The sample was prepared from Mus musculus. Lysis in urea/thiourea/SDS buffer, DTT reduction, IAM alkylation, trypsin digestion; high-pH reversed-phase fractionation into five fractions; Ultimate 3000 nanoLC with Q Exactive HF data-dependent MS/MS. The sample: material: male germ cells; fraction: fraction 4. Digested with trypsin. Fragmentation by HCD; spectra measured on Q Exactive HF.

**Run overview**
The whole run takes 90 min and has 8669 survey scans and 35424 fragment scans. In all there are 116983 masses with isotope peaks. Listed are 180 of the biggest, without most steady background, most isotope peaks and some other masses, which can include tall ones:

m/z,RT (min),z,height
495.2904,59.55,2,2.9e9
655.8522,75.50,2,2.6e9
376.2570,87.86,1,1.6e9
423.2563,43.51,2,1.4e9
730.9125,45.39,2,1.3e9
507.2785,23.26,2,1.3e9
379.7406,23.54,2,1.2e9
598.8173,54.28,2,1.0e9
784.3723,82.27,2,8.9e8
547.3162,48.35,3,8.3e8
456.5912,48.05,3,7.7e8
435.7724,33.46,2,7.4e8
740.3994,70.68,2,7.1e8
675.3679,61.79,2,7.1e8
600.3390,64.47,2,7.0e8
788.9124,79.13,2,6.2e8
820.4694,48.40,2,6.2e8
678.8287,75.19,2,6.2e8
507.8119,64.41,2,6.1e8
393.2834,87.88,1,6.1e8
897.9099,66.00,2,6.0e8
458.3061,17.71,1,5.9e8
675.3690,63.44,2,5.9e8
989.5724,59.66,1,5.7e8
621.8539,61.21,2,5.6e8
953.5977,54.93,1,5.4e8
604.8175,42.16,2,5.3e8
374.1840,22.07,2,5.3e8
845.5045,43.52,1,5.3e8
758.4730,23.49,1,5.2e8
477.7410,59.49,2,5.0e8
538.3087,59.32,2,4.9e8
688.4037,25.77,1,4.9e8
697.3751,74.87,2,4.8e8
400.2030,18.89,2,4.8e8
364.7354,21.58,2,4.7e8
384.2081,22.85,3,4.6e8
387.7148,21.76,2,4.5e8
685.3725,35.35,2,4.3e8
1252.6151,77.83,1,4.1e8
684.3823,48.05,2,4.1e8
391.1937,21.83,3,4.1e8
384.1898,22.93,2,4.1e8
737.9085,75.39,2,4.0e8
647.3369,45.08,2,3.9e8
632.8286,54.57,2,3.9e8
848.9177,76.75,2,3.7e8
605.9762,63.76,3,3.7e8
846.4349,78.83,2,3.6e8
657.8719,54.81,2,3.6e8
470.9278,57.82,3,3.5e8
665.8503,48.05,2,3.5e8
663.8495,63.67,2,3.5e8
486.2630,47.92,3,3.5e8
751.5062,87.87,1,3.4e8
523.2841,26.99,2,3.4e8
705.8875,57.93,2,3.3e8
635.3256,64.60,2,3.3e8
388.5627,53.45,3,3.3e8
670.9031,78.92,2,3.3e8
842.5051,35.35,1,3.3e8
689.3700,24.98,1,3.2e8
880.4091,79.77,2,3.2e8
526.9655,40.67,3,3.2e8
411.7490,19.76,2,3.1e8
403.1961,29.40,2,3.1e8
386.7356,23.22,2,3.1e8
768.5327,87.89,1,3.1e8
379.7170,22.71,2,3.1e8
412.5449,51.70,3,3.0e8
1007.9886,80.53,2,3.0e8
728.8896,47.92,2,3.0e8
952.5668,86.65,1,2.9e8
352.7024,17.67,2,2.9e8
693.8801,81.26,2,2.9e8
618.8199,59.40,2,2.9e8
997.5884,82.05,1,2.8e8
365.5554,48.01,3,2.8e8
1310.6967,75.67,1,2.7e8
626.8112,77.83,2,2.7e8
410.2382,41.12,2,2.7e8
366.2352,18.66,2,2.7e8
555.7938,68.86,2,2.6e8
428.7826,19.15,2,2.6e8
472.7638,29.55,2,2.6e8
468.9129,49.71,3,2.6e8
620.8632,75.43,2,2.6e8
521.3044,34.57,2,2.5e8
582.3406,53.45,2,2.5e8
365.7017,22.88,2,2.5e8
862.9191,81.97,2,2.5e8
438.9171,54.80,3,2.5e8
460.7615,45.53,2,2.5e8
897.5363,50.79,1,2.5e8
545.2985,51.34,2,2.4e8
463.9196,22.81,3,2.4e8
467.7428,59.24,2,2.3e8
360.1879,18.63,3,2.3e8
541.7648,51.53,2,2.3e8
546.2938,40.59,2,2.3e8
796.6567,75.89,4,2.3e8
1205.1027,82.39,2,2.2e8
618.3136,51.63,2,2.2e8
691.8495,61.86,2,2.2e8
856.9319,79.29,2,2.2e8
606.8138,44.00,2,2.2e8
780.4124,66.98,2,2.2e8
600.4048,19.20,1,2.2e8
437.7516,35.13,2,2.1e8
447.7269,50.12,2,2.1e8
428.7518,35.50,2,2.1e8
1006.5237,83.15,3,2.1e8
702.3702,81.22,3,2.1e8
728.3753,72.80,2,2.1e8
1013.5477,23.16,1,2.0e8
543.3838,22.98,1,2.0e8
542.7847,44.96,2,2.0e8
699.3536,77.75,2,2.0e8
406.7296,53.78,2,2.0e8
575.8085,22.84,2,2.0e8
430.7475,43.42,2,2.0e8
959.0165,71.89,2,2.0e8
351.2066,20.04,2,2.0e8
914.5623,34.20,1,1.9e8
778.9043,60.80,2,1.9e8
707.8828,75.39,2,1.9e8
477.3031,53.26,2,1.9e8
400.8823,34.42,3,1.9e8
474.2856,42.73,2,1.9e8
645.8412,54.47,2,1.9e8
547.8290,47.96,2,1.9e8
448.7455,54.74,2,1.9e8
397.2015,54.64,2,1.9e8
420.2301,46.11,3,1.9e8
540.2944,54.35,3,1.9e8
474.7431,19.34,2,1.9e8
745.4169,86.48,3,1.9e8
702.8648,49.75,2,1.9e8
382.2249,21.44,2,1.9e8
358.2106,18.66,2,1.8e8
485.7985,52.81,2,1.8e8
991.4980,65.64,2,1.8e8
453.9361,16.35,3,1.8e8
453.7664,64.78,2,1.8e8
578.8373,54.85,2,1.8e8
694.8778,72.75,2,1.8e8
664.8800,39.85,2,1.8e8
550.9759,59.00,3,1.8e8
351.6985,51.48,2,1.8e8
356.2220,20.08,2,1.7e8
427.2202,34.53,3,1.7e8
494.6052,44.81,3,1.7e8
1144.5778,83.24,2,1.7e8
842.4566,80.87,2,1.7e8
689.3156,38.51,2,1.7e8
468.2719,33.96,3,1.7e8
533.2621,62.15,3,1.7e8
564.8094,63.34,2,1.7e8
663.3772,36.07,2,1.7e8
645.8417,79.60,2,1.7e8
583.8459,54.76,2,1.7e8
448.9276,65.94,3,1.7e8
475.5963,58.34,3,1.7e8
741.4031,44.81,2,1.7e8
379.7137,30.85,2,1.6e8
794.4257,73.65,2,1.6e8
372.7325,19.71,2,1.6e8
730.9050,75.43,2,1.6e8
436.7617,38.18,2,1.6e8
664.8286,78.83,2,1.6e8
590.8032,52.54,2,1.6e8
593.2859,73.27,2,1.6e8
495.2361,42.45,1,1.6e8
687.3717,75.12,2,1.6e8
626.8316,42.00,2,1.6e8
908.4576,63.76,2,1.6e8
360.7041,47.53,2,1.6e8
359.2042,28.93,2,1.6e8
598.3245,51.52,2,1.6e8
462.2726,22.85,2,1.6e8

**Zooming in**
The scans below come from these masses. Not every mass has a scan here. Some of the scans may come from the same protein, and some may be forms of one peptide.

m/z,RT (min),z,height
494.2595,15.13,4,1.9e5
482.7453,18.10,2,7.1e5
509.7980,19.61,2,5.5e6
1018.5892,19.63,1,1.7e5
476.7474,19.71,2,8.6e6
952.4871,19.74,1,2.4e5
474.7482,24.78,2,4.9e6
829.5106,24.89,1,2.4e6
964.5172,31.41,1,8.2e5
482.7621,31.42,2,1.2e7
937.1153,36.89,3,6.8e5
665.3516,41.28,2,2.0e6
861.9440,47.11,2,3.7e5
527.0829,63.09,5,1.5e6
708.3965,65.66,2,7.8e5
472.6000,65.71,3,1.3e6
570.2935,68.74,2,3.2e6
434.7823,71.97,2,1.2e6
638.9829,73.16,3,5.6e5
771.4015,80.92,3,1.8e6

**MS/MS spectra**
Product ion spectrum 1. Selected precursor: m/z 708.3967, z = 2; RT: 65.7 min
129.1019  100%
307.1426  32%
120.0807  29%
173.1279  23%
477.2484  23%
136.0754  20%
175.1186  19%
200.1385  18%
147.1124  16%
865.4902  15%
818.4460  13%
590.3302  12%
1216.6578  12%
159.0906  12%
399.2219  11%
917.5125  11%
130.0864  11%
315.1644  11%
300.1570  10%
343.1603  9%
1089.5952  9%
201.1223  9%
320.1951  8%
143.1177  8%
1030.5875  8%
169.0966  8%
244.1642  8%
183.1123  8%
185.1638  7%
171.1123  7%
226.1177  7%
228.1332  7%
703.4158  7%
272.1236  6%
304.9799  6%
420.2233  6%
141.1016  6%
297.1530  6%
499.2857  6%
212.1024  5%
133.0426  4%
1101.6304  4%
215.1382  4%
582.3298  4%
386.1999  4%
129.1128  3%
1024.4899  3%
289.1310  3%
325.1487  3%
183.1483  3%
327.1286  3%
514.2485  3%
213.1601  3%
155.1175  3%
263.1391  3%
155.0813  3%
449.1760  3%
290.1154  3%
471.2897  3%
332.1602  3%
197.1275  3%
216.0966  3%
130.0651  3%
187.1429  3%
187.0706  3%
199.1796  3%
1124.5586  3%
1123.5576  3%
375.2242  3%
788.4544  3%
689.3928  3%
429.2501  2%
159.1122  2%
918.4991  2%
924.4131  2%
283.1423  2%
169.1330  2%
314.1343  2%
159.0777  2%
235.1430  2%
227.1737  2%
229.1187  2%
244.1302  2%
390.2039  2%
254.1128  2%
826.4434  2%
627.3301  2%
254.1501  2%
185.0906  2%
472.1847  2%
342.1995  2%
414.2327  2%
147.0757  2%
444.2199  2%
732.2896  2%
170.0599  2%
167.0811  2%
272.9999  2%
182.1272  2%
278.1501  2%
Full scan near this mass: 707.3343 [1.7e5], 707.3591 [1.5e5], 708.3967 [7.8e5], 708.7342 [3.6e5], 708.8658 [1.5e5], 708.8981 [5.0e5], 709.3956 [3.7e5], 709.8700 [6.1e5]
Proposed peptide: AKDALVDIIGIC[Carbamidomethyl]K
Posterior probability: 0.99
Fragment matches:
y1-18: 129.1019
y1-17: 130.0864
imm(C(cam)): 133.0426
y1: 147.1124
b2-18: 182.1272
b2-17: 183.1123
b2: 200.1385
y2-18: 289.1310
y2-17: 290.1154
b3-18: 297.1530
internal DAL: 300.1570
y2: 307.1426
b3: 315.1644
internal DII: 342.1995
b4: 386.1999
internal DALV: 399.2219
y3: 420.2233
a5: 471.2897
y4: 477.2484
b5: 499.2857
y5: 590.3302
y6: 703.4158
y7: 818.4460
y8: 917.5125
y9: 1030.5875
y10: 1101.6304
y11: 1216.6578

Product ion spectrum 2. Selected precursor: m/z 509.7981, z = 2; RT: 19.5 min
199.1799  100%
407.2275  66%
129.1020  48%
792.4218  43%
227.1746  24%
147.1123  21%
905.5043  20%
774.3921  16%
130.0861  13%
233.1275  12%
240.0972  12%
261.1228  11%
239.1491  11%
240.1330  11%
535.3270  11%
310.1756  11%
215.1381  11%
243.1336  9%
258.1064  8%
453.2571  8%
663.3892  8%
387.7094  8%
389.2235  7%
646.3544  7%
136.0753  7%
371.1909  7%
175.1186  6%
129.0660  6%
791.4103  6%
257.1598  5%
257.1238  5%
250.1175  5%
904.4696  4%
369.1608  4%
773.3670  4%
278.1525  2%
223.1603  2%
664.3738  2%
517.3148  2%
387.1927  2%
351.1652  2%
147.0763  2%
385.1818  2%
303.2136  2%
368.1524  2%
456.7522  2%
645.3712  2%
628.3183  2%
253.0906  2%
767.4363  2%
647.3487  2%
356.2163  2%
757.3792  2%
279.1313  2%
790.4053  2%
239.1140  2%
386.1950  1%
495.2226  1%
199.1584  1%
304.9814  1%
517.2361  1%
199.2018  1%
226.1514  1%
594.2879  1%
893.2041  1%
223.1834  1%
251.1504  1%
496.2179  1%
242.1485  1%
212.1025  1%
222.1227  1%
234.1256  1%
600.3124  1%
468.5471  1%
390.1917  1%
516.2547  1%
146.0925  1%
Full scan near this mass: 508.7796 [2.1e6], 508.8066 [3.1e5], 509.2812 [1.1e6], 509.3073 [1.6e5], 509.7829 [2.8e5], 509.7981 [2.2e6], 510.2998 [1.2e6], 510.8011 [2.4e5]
Proposed peptide: LLEQKPYK
Posterior probability: 0.99
Fragment matches:
y1-18: 129.1020
y1-17: 130.0861
imm(Y): 136.0753
y1: 147.1123
a2: 199.1799
internal LE-28: 215.1381
b2: 227.1746
internal PY-28: 233.1275
internal EQ-18: 240.0972
internal LE: 243.1336
internal QK: 257.1598
internal EQ: 258.1064
internal PY: 261.1228
y2: 310.1756
b3: 356.2163
internal LEQ: 371.1909
y6-18^2: 387.7094
y3: 407.2275
y7^2: 453.2571
y4-18: 517.3148
y4: 535.3270
y5-17: 646.3544
y6: 792.4218
y7: 905.5043

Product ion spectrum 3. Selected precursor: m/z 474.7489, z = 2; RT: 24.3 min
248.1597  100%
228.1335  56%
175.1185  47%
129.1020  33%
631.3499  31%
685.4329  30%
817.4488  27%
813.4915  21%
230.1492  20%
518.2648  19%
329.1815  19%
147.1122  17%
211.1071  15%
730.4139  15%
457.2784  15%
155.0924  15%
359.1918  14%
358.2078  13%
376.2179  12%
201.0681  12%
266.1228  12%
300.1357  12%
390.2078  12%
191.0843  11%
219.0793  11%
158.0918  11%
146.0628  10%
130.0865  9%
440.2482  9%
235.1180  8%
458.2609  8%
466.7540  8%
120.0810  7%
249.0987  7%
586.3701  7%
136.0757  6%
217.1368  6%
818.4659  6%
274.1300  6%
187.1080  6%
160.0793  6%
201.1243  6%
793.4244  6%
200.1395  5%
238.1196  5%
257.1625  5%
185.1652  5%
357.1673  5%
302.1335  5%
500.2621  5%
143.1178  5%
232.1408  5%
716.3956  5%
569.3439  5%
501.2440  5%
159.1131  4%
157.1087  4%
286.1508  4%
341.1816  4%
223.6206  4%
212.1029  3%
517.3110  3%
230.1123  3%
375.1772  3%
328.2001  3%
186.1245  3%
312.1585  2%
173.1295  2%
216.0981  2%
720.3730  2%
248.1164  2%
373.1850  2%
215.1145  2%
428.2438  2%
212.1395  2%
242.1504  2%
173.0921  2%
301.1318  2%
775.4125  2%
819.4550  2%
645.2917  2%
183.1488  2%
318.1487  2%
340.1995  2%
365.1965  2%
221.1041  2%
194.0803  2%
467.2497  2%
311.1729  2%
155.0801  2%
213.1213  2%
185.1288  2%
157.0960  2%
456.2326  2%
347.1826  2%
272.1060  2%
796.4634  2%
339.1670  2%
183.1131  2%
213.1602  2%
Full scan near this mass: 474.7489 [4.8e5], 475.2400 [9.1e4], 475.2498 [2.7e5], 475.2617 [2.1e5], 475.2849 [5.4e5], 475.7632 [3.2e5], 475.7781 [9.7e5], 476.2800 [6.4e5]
Proposed peptide: MSVLQSQR
Posterior probability: 0.99
Fragment matches:
y1-18: 157.1087
y1-17: 158.0918
y1: 175.1185
a2: 191.0843
b2-18: 201.0681
b2: 219.0793
y2-17: 286.1508
b3-18: 300.1357
internal LQS-18: 311.1729
b3: 318.1487
internal LQS: 329.1815
y3-17: 373.1850
y3: 390.2078
y4-17: 501.2440
y4: 518.2648
y5: 631.3499
y6: 730.4139
y7: 817.4488

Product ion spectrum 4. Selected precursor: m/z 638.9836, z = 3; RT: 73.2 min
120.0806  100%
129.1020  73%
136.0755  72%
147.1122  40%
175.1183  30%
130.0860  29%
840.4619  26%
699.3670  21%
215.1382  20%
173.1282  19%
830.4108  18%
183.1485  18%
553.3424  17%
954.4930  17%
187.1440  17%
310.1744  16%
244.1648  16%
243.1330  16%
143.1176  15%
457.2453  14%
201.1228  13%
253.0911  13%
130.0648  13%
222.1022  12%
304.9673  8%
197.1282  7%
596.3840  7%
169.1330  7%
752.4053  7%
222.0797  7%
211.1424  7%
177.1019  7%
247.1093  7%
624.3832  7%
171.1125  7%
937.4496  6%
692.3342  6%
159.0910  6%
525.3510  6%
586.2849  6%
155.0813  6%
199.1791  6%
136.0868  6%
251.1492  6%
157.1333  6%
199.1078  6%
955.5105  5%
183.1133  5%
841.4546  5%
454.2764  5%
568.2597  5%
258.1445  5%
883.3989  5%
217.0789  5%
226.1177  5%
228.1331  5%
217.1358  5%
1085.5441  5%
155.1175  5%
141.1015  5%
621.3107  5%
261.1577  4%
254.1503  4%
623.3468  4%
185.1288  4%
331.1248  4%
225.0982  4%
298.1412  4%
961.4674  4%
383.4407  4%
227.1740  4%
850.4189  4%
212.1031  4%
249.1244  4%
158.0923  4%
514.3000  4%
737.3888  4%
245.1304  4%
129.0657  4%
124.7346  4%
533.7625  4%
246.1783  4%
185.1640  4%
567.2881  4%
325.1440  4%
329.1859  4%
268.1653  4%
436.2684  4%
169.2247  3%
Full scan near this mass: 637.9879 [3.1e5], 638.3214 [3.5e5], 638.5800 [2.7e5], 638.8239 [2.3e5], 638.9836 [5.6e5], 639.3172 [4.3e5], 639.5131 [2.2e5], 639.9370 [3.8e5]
Proposed peptide: RPLSVATDNMMLEFYK
Posterior probability: 0.99
Fragment matches:
imm(F): 120.0806
y1-18: 129.1020
y1-17: 130.0860
imm(Y): 136.0755
internal VA-28: 143.1176
y1: 147.1122
internal VA: 171.1125
internal LS-28: 173.1282
b3-18^2: 175.1183
internal LS-18: 183.1133
internal PL-28: 183.1485
internal LS: 201.1228
internal PL: 211.1424
internal LE-28: 215.1382
internal ML-28: 217.1358
internal LE: 243.1330
internal ML: 245.1304
internal SVA: 258.1445
y2: 310.1744
internal TDN: 331.1248
b4-18: 436.2684
b4: 454.2764
y3: 457.2453
a5: 525.3510
b5: 553.3424
y4: 586.2849
a6: 596.3840
b6: 624.3832
y5: 699.3670
y6: 830.4108
b8: 840.4619
b9: 954.4930
y7: 961.4674
b10: 1085.5441

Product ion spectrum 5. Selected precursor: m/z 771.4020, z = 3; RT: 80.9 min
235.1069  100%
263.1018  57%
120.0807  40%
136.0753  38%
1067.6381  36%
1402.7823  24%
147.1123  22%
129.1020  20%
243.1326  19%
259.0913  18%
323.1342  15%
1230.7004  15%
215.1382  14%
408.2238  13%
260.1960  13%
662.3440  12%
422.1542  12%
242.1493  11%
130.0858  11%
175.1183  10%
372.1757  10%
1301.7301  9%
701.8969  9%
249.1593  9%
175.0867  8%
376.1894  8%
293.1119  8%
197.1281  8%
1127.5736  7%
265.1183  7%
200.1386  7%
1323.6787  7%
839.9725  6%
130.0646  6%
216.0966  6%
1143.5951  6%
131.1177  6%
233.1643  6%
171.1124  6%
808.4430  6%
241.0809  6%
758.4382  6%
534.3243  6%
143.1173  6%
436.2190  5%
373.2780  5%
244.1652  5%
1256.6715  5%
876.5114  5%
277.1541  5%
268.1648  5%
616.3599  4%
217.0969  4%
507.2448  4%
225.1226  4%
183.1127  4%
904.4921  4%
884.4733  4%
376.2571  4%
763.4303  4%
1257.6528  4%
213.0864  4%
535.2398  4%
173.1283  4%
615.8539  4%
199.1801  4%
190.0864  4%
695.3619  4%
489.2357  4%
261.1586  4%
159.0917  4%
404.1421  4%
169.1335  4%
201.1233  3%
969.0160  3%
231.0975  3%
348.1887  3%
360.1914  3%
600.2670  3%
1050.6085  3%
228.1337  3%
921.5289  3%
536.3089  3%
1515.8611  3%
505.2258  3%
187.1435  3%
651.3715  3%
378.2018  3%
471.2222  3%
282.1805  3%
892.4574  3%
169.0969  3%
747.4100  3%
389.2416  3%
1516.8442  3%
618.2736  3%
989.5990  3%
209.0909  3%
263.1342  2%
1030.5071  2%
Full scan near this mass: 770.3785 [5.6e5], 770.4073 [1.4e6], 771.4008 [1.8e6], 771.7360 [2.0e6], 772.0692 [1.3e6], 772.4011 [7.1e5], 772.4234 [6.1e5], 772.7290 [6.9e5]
Proposed peptide: DFIEEYITAYPNRPMVLLK
Posterior probability: 0.99
Fragment matches:
imm(F): 120.0807
y1-18: 129.1020
y1-17: 130.0858
imm(Y): 136.0753
y1: 147.1123
y3^2: 187.1435
internal IT-18: 197.1281
internal IT: 215.1382
internal IE-18: 225.1226
internal EE-28: 231.0975
internal FI-28: 233.1643
a2: 235.1069
internal EE-18: 241.0809
internal IE: 243.1326
internal YI-28: 249.1593
internal EE: 259.0913
y2: 260.1960
internal FI: 261.1586
b2: 263.1018
internal EY-28: 265.1183
internal YI: 277.1541
internal EY: 293.1119
a3: 348.1887
internal YIT-18: 360.1914
internal IEE: 372.1757
y3: 373.2780
b3: 376.1894
internal YIT: 378.2018
internal EEY-18: 404.1421
internal EEY: 422.1542
b4: 505.2258
internal EYIT: 507.2448
y9^2: 534.3243
internal IEEY: 535.2398
y10^2: 615.8539
y10^2+i: 616.3599
y11^2: 651.3715
internal PNRPMV: 695.3619
y12^2: 701.8969
y13^2: 758.4382
y14^2: 839.9725
y15^2: 904.4921
y16^2: 969.0160
y9-17: 1050.6085
y9: 1067.6381
y10: 1230.7004
y11: 1301.7301
y12: 1402.7823
y13: 1515.8611

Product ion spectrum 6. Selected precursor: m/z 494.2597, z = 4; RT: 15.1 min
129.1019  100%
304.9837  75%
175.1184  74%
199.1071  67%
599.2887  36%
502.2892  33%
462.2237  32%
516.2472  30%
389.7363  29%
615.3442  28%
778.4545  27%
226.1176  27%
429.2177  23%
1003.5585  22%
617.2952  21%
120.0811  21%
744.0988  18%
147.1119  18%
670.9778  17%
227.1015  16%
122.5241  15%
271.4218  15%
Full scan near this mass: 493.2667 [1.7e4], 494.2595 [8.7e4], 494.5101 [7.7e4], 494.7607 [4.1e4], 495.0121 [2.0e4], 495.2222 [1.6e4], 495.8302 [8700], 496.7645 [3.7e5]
Proposed peptide: SR[Methyl]GGGSTQPEPQHLRPQK
Posterior probability: 0.35
Fragment matches:
y1-18: 129.1019
y1: 147.1119
y6^2: 389.7363
b5: 429.2177
y8^2: 502.2892
b6: 516.2472
b7-18: 599.2887
y10^2: 615.3442
b7: 617.2952
y6: 778.4545
y8: 1003.5585

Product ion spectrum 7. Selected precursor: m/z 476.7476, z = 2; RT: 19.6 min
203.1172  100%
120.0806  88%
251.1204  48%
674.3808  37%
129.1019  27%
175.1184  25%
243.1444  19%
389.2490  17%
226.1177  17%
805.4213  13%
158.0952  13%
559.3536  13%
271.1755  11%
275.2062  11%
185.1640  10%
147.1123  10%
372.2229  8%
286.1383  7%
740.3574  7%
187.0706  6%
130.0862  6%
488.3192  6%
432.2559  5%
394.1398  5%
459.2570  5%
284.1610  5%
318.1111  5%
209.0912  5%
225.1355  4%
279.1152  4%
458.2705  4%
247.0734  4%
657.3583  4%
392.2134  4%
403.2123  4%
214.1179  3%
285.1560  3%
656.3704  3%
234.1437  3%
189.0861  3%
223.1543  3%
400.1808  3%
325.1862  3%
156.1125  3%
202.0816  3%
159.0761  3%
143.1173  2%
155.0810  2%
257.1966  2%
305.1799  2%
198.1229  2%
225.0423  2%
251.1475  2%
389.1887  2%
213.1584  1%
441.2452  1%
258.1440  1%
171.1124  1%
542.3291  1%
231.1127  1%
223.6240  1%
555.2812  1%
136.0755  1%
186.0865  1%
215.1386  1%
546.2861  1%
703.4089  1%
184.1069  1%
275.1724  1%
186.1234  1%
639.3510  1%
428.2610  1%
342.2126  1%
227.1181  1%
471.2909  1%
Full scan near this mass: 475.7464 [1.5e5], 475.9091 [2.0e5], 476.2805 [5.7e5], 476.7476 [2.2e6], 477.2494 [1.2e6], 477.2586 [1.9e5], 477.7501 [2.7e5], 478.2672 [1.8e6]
Proposed peptide: FMDAVNKK
Posterior probability: 0.99
Fragment matches:
imm(F): 120.0806
y1-18: 129.1019
y1-17: 130.0862
internal AV-28: 143.1173
y1: 147.1123
internal DA-28: 159.0761
internal AV: 171.1124
internal VN-28: 186.1234
internal DA: 187.0706
internal VN: 214.1179
internal NK: 243.1444
internal MD: 247.0734
a2: 251.1204
y2-18: 257.1966
y2: 275.2062
b2: 279.1152
internal AVN: 285.1560
internal DAV: 286.1383
internal MDA: 318.1111
internal VNK: 342.2126
y3-17: 372.2229
y3: 389.2490
b3: 394.1398
internal DAVN: 400.1808
y7^2: 403.2123
y4-17: 471.2909
y4: 488.3192
y5-17: 542.3291
y5: 559.3536
y6-18: 656.3704
y6-17: 657.3583
y6: 674.3808
y7: 805.4213

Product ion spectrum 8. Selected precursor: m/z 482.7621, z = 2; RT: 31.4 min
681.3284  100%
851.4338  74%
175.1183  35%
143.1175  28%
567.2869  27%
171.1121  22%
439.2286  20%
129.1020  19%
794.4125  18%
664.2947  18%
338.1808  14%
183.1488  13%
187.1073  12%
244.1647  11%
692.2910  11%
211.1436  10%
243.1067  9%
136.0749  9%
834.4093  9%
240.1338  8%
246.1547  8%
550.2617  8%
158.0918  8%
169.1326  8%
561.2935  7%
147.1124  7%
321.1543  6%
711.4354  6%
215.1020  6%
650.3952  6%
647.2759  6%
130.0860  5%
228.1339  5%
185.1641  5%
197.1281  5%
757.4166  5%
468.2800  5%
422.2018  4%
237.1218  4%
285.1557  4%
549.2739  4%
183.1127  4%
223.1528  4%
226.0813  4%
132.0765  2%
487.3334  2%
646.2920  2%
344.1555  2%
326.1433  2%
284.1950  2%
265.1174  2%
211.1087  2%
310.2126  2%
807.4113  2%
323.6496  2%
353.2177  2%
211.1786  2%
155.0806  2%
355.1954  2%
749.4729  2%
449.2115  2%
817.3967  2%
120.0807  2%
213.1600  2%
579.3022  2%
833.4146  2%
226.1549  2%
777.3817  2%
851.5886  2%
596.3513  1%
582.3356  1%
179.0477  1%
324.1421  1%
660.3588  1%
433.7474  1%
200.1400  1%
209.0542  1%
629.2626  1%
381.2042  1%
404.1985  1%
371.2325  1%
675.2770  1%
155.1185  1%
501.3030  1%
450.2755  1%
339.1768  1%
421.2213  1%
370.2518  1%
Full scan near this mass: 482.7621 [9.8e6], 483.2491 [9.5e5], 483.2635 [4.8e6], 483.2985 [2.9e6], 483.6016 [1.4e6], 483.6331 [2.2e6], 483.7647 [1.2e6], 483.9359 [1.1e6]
Proposed peptide: LGINQTYR
Posterior probability: 0.99
Fragment matches:
imm(Y): 136.0749
a2: 143.1175
y1-17: 158.0918
b2: 171.1121
y1: 175.1183
internal IN-28: 200.1400
internal IN: 228.1339
internal TY-28: 237.1218
internal NQ: 243.1067
internal TY: 265.1174
b3: 284.1950
internal GIN: 285.1557
y2-17: 321.1543
internal NQT-18: 326.1433
y2: 338.1808
internal NQT: 344.1555
y3-18: 421.2213
y3-17: 422.2018
y3: 439.2286
y4-18: 549.2739
y4-17: 550.2617
y4: 567.2869
y5: 681.3284
y6-17: 777.3817
y6: 794.4125
y7-17: 834.4093
y7: 851.4338

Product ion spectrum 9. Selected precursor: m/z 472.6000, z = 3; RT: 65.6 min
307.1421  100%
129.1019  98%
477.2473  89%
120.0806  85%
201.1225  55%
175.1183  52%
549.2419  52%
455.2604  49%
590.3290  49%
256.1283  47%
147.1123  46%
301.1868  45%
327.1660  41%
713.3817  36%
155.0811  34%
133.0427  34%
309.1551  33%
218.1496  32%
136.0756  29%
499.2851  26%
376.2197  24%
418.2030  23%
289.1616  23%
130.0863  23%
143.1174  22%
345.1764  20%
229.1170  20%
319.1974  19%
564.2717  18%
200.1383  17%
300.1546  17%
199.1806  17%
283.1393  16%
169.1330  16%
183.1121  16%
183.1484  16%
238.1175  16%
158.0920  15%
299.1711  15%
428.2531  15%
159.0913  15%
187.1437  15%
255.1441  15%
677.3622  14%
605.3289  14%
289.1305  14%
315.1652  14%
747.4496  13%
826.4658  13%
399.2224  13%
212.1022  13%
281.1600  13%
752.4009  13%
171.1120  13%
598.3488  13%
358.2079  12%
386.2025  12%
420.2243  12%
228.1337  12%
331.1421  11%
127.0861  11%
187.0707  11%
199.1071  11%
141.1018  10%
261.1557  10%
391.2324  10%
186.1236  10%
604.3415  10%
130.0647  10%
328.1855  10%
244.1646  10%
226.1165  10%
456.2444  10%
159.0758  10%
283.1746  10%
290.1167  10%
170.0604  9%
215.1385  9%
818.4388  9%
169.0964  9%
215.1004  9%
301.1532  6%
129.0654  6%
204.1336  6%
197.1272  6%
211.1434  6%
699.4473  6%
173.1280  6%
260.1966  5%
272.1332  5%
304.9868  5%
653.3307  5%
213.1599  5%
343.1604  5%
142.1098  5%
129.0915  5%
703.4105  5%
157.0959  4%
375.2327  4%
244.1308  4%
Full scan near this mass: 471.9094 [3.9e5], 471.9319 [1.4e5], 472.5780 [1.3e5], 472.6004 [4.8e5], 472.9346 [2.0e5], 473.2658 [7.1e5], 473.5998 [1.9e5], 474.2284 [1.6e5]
Same neutral mass as scan 1, in a different charge state and at about the same time. Shared peaks include that scan's b5, y1, y2, y3, y4, y5, y6 and y7.
Proposed peptide: AKDALVDIIGIC[Carbamidomethyl]K
Posterior probability: 0.99
Fragment matches:
y1-18: 129.1019
y1-17: 130.0863
imm(C(cam)): 133.0427
y1: 147.1123
b2-17: 183.1121
b2: 200.1383
y2-18: 289.1305
y2-17: 290.1167
internal DAL: 300.1546
y2: 307.1421
b3: 315.1652
internal LVD: 328.1855
internal GIC[Carbamidomethyl]: 331.1421
a4: 358.2079
b4: 386.2025
internal DALV: 399.2224
y3: 420.2243
y4: 477.2473
b5: 499.2851
y5: 590.3290
b6: 598.3488
y6: 703.4105
b7: 713.3817
y7: 818.4388
b8: 826.4658
Another precursor seems to contribute: KYVVDFLMENR (3+, m/z 471.91): y1 175.1183, y2 289.1616, b3 391.2324, y3 418.2030, y4 549.2419, b5 605.3289

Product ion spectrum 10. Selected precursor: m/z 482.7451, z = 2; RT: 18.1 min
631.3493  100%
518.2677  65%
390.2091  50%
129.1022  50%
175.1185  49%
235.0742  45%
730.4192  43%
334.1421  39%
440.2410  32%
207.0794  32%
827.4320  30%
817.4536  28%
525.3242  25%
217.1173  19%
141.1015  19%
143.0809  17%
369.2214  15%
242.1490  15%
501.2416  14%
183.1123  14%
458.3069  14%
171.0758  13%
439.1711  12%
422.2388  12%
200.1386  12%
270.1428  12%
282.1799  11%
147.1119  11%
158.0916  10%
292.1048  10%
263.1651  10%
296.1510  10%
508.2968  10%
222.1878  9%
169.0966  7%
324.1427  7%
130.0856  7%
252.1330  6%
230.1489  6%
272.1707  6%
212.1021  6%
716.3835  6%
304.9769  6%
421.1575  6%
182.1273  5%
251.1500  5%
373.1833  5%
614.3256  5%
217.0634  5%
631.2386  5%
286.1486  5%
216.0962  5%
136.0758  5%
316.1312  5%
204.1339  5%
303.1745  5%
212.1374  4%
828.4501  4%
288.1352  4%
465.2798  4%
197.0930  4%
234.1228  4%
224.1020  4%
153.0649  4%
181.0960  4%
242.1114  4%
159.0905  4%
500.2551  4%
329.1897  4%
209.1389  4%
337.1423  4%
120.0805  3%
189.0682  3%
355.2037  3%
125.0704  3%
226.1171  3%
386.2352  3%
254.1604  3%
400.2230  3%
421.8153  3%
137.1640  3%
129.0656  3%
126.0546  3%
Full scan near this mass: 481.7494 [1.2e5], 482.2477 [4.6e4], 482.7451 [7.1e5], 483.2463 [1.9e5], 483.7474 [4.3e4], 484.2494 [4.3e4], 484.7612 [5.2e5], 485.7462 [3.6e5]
Compared with scan 3, this peptide measures about 15.99 Da heavier. The peaks in common include that scan's y1, y3, y4, y5, y6 and y7. Moved by the same mass: that scan's b2 to 235.0742, b3 to 334.1421.
Proposed peptide: M[Oxidation]SVLQSQR
Posterior probability: 0.99
Fragment matches:
y1-17: 158.0916
b2-64: 171.0758
y1: 175.1185
a2: 207.0794
internal QS: 216.0962
b2-18: 217.0634
b2: 235.0742
internal LQ: 242.1490
b3-64: 270.1428
y2-17: 286.1486
y2: 303.1745
b3-18: 316.1312
b3: 334.1421
y3-17: 373.1833
y3: 390.2091
y7-18^2: 400.2230
y4-18: 500.2551
y4-17: 501.2416
y4: 518.2677
y5-17: 614.3256
y5: 631.3493
y6: 730.4192
y7: 817.4536

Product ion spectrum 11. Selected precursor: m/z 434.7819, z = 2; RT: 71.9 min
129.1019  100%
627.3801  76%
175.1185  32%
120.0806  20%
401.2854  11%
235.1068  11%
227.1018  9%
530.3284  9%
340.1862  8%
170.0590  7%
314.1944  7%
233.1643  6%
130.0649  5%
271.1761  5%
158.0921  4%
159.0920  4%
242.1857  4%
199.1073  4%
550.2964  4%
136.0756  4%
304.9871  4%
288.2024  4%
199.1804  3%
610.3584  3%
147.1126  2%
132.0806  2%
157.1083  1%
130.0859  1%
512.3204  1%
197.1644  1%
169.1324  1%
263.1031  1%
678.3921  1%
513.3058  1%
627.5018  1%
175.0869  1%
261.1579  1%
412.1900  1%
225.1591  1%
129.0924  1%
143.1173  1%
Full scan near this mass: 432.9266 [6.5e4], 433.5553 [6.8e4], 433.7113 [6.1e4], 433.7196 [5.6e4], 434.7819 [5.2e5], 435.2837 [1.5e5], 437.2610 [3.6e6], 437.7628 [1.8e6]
Proposed peptide: unassigned

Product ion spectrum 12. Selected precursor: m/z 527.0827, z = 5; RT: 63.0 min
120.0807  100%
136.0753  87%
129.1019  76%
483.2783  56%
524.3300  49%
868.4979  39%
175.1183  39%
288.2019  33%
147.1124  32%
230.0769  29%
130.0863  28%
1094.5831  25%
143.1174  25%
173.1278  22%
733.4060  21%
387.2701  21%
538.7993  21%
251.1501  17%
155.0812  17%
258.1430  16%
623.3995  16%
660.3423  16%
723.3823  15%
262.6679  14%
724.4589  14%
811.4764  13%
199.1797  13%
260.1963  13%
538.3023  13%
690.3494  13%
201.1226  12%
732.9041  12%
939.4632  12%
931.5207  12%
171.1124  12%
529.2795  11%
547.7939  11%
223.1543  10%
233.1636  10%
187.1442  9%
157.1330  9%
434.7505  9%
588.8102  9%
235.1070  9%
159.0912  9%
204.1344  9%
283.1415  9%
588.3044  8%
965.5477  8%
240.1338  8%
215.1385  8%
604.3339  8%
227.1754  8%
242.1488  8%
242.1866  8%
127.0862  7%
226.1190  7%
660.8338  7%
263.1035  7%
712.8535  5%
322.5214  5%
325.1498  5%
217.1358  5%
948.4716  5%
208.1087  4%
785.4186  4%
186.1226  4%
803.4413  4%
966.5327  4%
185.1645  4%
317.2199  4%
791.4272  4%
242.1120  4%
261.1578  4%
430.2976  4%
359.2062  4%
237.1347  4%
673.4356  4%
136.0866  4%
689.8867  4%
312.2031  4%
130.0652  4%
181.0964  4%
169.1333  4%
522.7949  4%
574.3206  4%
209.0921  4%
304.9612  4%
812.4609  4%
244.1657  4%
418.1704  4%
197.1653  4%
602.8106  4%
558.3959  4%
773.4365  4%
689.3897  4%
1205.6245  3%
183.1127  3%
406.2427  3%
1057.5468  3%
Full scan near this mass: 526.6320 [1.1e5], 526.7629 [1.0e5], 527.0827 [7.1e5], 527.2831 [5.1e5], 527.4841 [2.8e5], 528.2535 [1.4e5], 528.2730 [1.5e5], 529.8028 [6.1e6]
Proposed peptide: KLKDDQTLDFYGIQPGSTVHVLR picked at isotope +1
Posterior probability: 0.90
Also possible: KLKDDQTLDFYGIQ[Deamidated]PGSTVHVLR 0.05
Fragment matches, taking the likeliest candidate:
imm(F): 120.0807
internal PG-28: 127.0862
imm(Y): 136.0753
internal GI-28: 143.1174
internal PG: 155.0812
internal GI: 171.1124
internal TV-28: 173.1278
y1: 175.1183
internal TV-18: 183.1127
internal TL-28: 187.1442
internal TV: 201.1226
internal TL: 215.1385
internal QP: 226.1190
internal DF-28: 235.1070
internal VH: 237.1347
internal PGS: 242.1120
y6^3: 242.1488
b2: 242.1866
y4^2: 262.6679
internal DF: 263.1035
internal QPG: 283.1415
y2: 288.2019
y5^2: 312.2031
y9^3: 322.5214
y3: 387.2701
y7^2: 406.2427
y8^2: 434.7505
y9^2: 483.2783
y4: 524.3300
b9^2: 529.2795
y10-18^2: 538.3023
y10-17^2: 538.7993
b15^3: 588.3044
b10^2: 602.8106
y5: 623.3995
b12^2: 712.8535
y7: 811.4764
y8: 868.4979
y9: 965.5477
b9: 1057.5468

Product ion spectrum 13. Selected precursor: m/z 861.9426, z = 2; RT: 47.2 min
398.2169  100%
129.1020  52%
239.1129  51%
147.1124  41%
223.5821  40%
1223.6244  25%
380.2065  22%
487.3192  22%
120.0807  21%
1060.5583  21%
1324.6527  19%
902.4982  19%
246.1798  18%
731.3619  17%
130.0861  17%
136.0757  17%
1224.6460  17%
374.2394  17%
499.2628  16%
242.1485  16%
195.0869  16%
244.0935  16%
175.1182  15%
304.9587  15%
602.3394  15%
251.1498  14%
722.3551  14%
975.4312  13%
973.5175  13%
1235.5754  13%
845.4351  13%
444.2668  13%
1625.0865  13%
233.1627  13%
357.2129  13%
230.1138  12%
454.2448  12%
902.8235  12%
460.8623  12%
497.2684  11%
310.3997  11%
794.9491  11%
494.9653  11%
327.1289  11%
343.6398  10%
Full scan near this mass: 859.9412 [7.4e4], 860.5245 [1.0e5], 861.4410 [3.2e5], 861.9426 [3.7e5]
Proposed peptide: FLHTYSAATQDLQVK picked at isotope +1
Posterior probability: 0.99
Fragment matches:
imm(F): 120.0807
y1-18: 129.1020
y1-17: 130.0861
imm(Y): 136.0757
y1: 147.1124
internal TQ: 230.1138
a2: 233.1627
internal HT: 239.1129
internal LQ: 242.1485
internal QD: 244.0935
y2: 246.1798
internal LH: 251.1498
y3-17: 357.2129
y3: 374.2394
b3-18: 380.2065
b3: 398.2169
y4: 487.3192
b4: 499.2628
y5: 602.3394
y13-18^2: 722.3551
y13^2: 731.3619
y8: 902.4982
y9: 973.5175
y10: 1060.5583
y11: 1223.6244
b11: 1235.5754
y12: 1324.6527

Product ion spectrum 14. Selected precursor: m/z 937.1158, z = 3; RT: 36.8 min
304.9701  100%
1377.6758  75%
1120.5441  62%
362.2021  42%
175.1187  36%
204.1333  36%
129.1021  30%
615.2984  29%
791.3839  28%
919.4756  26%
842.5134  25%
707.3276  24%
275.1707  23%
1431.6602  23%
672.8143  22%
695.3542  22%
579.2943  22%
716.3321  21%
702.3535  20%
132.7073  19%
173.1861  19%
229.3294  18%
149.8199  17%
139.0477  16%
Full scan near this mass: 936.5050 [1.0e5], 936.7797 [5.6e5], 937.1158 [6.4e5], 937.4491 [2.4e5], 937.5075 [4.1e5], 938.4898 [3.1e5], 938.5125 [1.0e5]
Proposed peptide: STSFRPGSVGSGHSSPTSSTLSENVSAGK picked at isotope +1
Posterior probability: 0.90
Fragment matches:
y1-18: 129.1021
y2: 204.1333
y3: 275.1707
y4: 362.2021
b5: 579.2943
b14^2: 672.8143
b15-18^2: 707.3276
b15^2: 716.3321
y8: 791.3839
b9: 919.4756
b12: 1120.5441
y14: 1377.6758
b15: 1431.6602

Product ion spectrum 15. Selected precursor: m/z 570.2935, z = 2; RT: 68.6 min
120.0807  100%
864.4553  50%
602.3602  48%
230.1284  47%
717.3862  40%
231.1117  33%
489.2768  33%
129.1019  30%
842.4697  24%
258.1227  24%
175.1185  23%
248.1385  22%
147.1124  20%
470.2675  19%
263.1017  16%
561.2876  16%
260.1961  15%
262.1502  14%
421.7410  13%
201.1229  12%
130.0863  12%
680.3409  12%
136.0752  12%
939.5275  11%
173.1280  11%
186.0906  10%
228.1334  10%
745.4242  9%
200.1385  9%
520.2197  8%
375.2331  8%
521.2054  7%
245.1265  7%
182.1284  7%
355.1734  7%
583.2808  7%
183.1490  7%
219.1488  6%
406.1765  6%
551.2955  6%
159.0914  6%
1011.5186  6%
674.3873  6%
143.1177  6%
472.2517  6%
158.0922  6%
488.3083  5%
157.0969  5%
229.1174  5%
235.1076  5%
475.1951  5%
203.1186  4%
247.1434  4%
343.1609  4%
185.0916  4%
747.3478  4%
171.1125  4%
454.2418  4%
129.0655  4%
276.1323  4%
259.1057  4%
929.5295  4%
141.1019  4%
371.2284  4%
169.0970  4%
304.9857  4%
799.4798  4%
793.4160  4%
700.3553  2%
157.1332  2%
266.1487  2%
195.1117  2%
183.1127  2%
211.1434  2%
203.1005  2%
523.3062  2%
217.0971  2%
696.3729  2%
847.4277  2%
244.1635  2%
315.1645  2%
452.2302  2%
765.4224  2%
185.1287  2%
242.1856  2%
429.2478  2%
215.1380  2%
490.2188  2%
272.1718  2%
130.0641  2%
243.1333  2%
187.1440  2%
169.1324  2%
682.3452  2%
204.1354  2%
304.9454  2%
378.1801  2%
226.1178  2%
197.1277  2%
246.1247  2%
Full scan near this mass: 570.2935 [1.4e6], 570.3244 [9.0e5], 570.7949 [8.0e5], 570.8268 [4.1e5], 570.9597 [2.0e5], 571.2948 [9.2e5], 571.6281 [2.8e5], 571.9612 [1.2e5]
Proposed peptide: QFFDINISR
Posterior probability: 0.99
Fragment matches:
imm(F): 120.0807
y1-17: 158.0922
y1: 175.1185
internal IN-28: 200.1385
internal IN: 228.1334
internal DI: 229.1174
internal FD-28: 235.1076
y2-17: 245.1265
a2: 248.1385
b2-18: 258.1227
b2-17: 259.1057
y2: 262.1502
internal FD: 263.1017
b2: 276.1323
internal NIS: 315.1645
internal DIN: 343.1609
y3: 375.2331
b3-17: 406.1765
y4-17: 472.2517
y4: 489.2768
b4-18: 520.2197
b4-17: 521.2054
precursor-18^2: 561.2876
y5: 602.3602
y6-17: 700.3553
y6: 717.3862
b6-18: 747.3478
y7-17: 847.4277
y7: 864.4553
y8: 1011.5186
Another precursor seems to contribute: ISPPAWVELK (2+, m/z 570.32): y1 147.1124, b2 201.1229, y2 260.1961, y4 488.3083, y5 674.3873, y6 745.4242, y7 842.4697, y8 939.5275

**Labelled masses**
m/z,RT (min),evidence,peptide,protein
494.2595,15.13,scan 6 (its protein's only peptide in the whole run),SR[Methyl]GGGSTQPEPQHLRPQK (only a guess),"Kif1c, if the peptide is right (rests on one peptide)"
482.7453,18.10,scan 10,M[Oxidation]SVLQSQR,Setdb1
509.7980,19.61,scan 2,LLEQKPYK,Rngtt
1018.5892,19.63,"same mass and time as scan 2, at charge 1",LLEQKPYK,Rngtt
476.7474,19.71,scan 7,FMDAVNKK,Setdb1
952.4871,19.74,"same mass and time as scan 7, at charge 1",FMDAVNKK,Setdb1
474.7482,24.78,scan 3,MSVLQSQR,Setdb1
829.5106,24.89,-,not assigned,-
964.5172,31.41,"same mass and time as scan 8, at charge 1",LGINQTYR,Setdb1
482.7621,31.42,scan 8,LGINQTYR,Setdb1
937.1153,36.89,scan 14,STSFRPGSVGSGHSSPTSSTLSENVSAGK picked at isotope +1,Setdb1
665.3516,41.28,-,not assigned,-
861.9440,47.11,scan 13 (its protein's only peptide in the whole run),FLHTYSAATQDLQVK picked at isotope +1,Pigo (rests on one peptide)
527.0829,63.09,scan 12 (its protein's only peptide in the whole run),KLKDDQTLDFYGIQPGSTVHVLR picked at isotope +1,Ubl7 (rests on one peptide)
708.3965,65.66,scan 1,AKDALVDIIGIC[Carbamidomethyl]K,Rpa1
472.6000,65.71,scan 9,AKDALVDIIGIC[Carbamidomethyl]K,Rpa1
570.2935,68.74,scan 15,QFFDINISR,Rngtt
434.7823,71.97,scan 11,not assigned,-
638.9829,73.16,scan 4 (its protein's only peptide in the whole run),RPLSVATDNMMLEFYK,Arhgap44 (rests on one peptide)
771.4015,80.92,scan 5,DFIEEYITAYPNRPMVLLK,Setdb1

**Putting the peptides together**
- Scans 2 and 15: 2 peptides of mRNA-capping enzyme (Rngtt, O55236). These scans cover residues 283-290 and 414-422 of its 597 residues.
- Scans 3, 5, 7, 8, 10 and 14: 5 peptides of Histone-lysine N-methyltransferase SETDB1 (Setdb1, O88974). These scans cover residues 167-174, 331-349, 490-526 and 1096-1103 of its 1307 residues.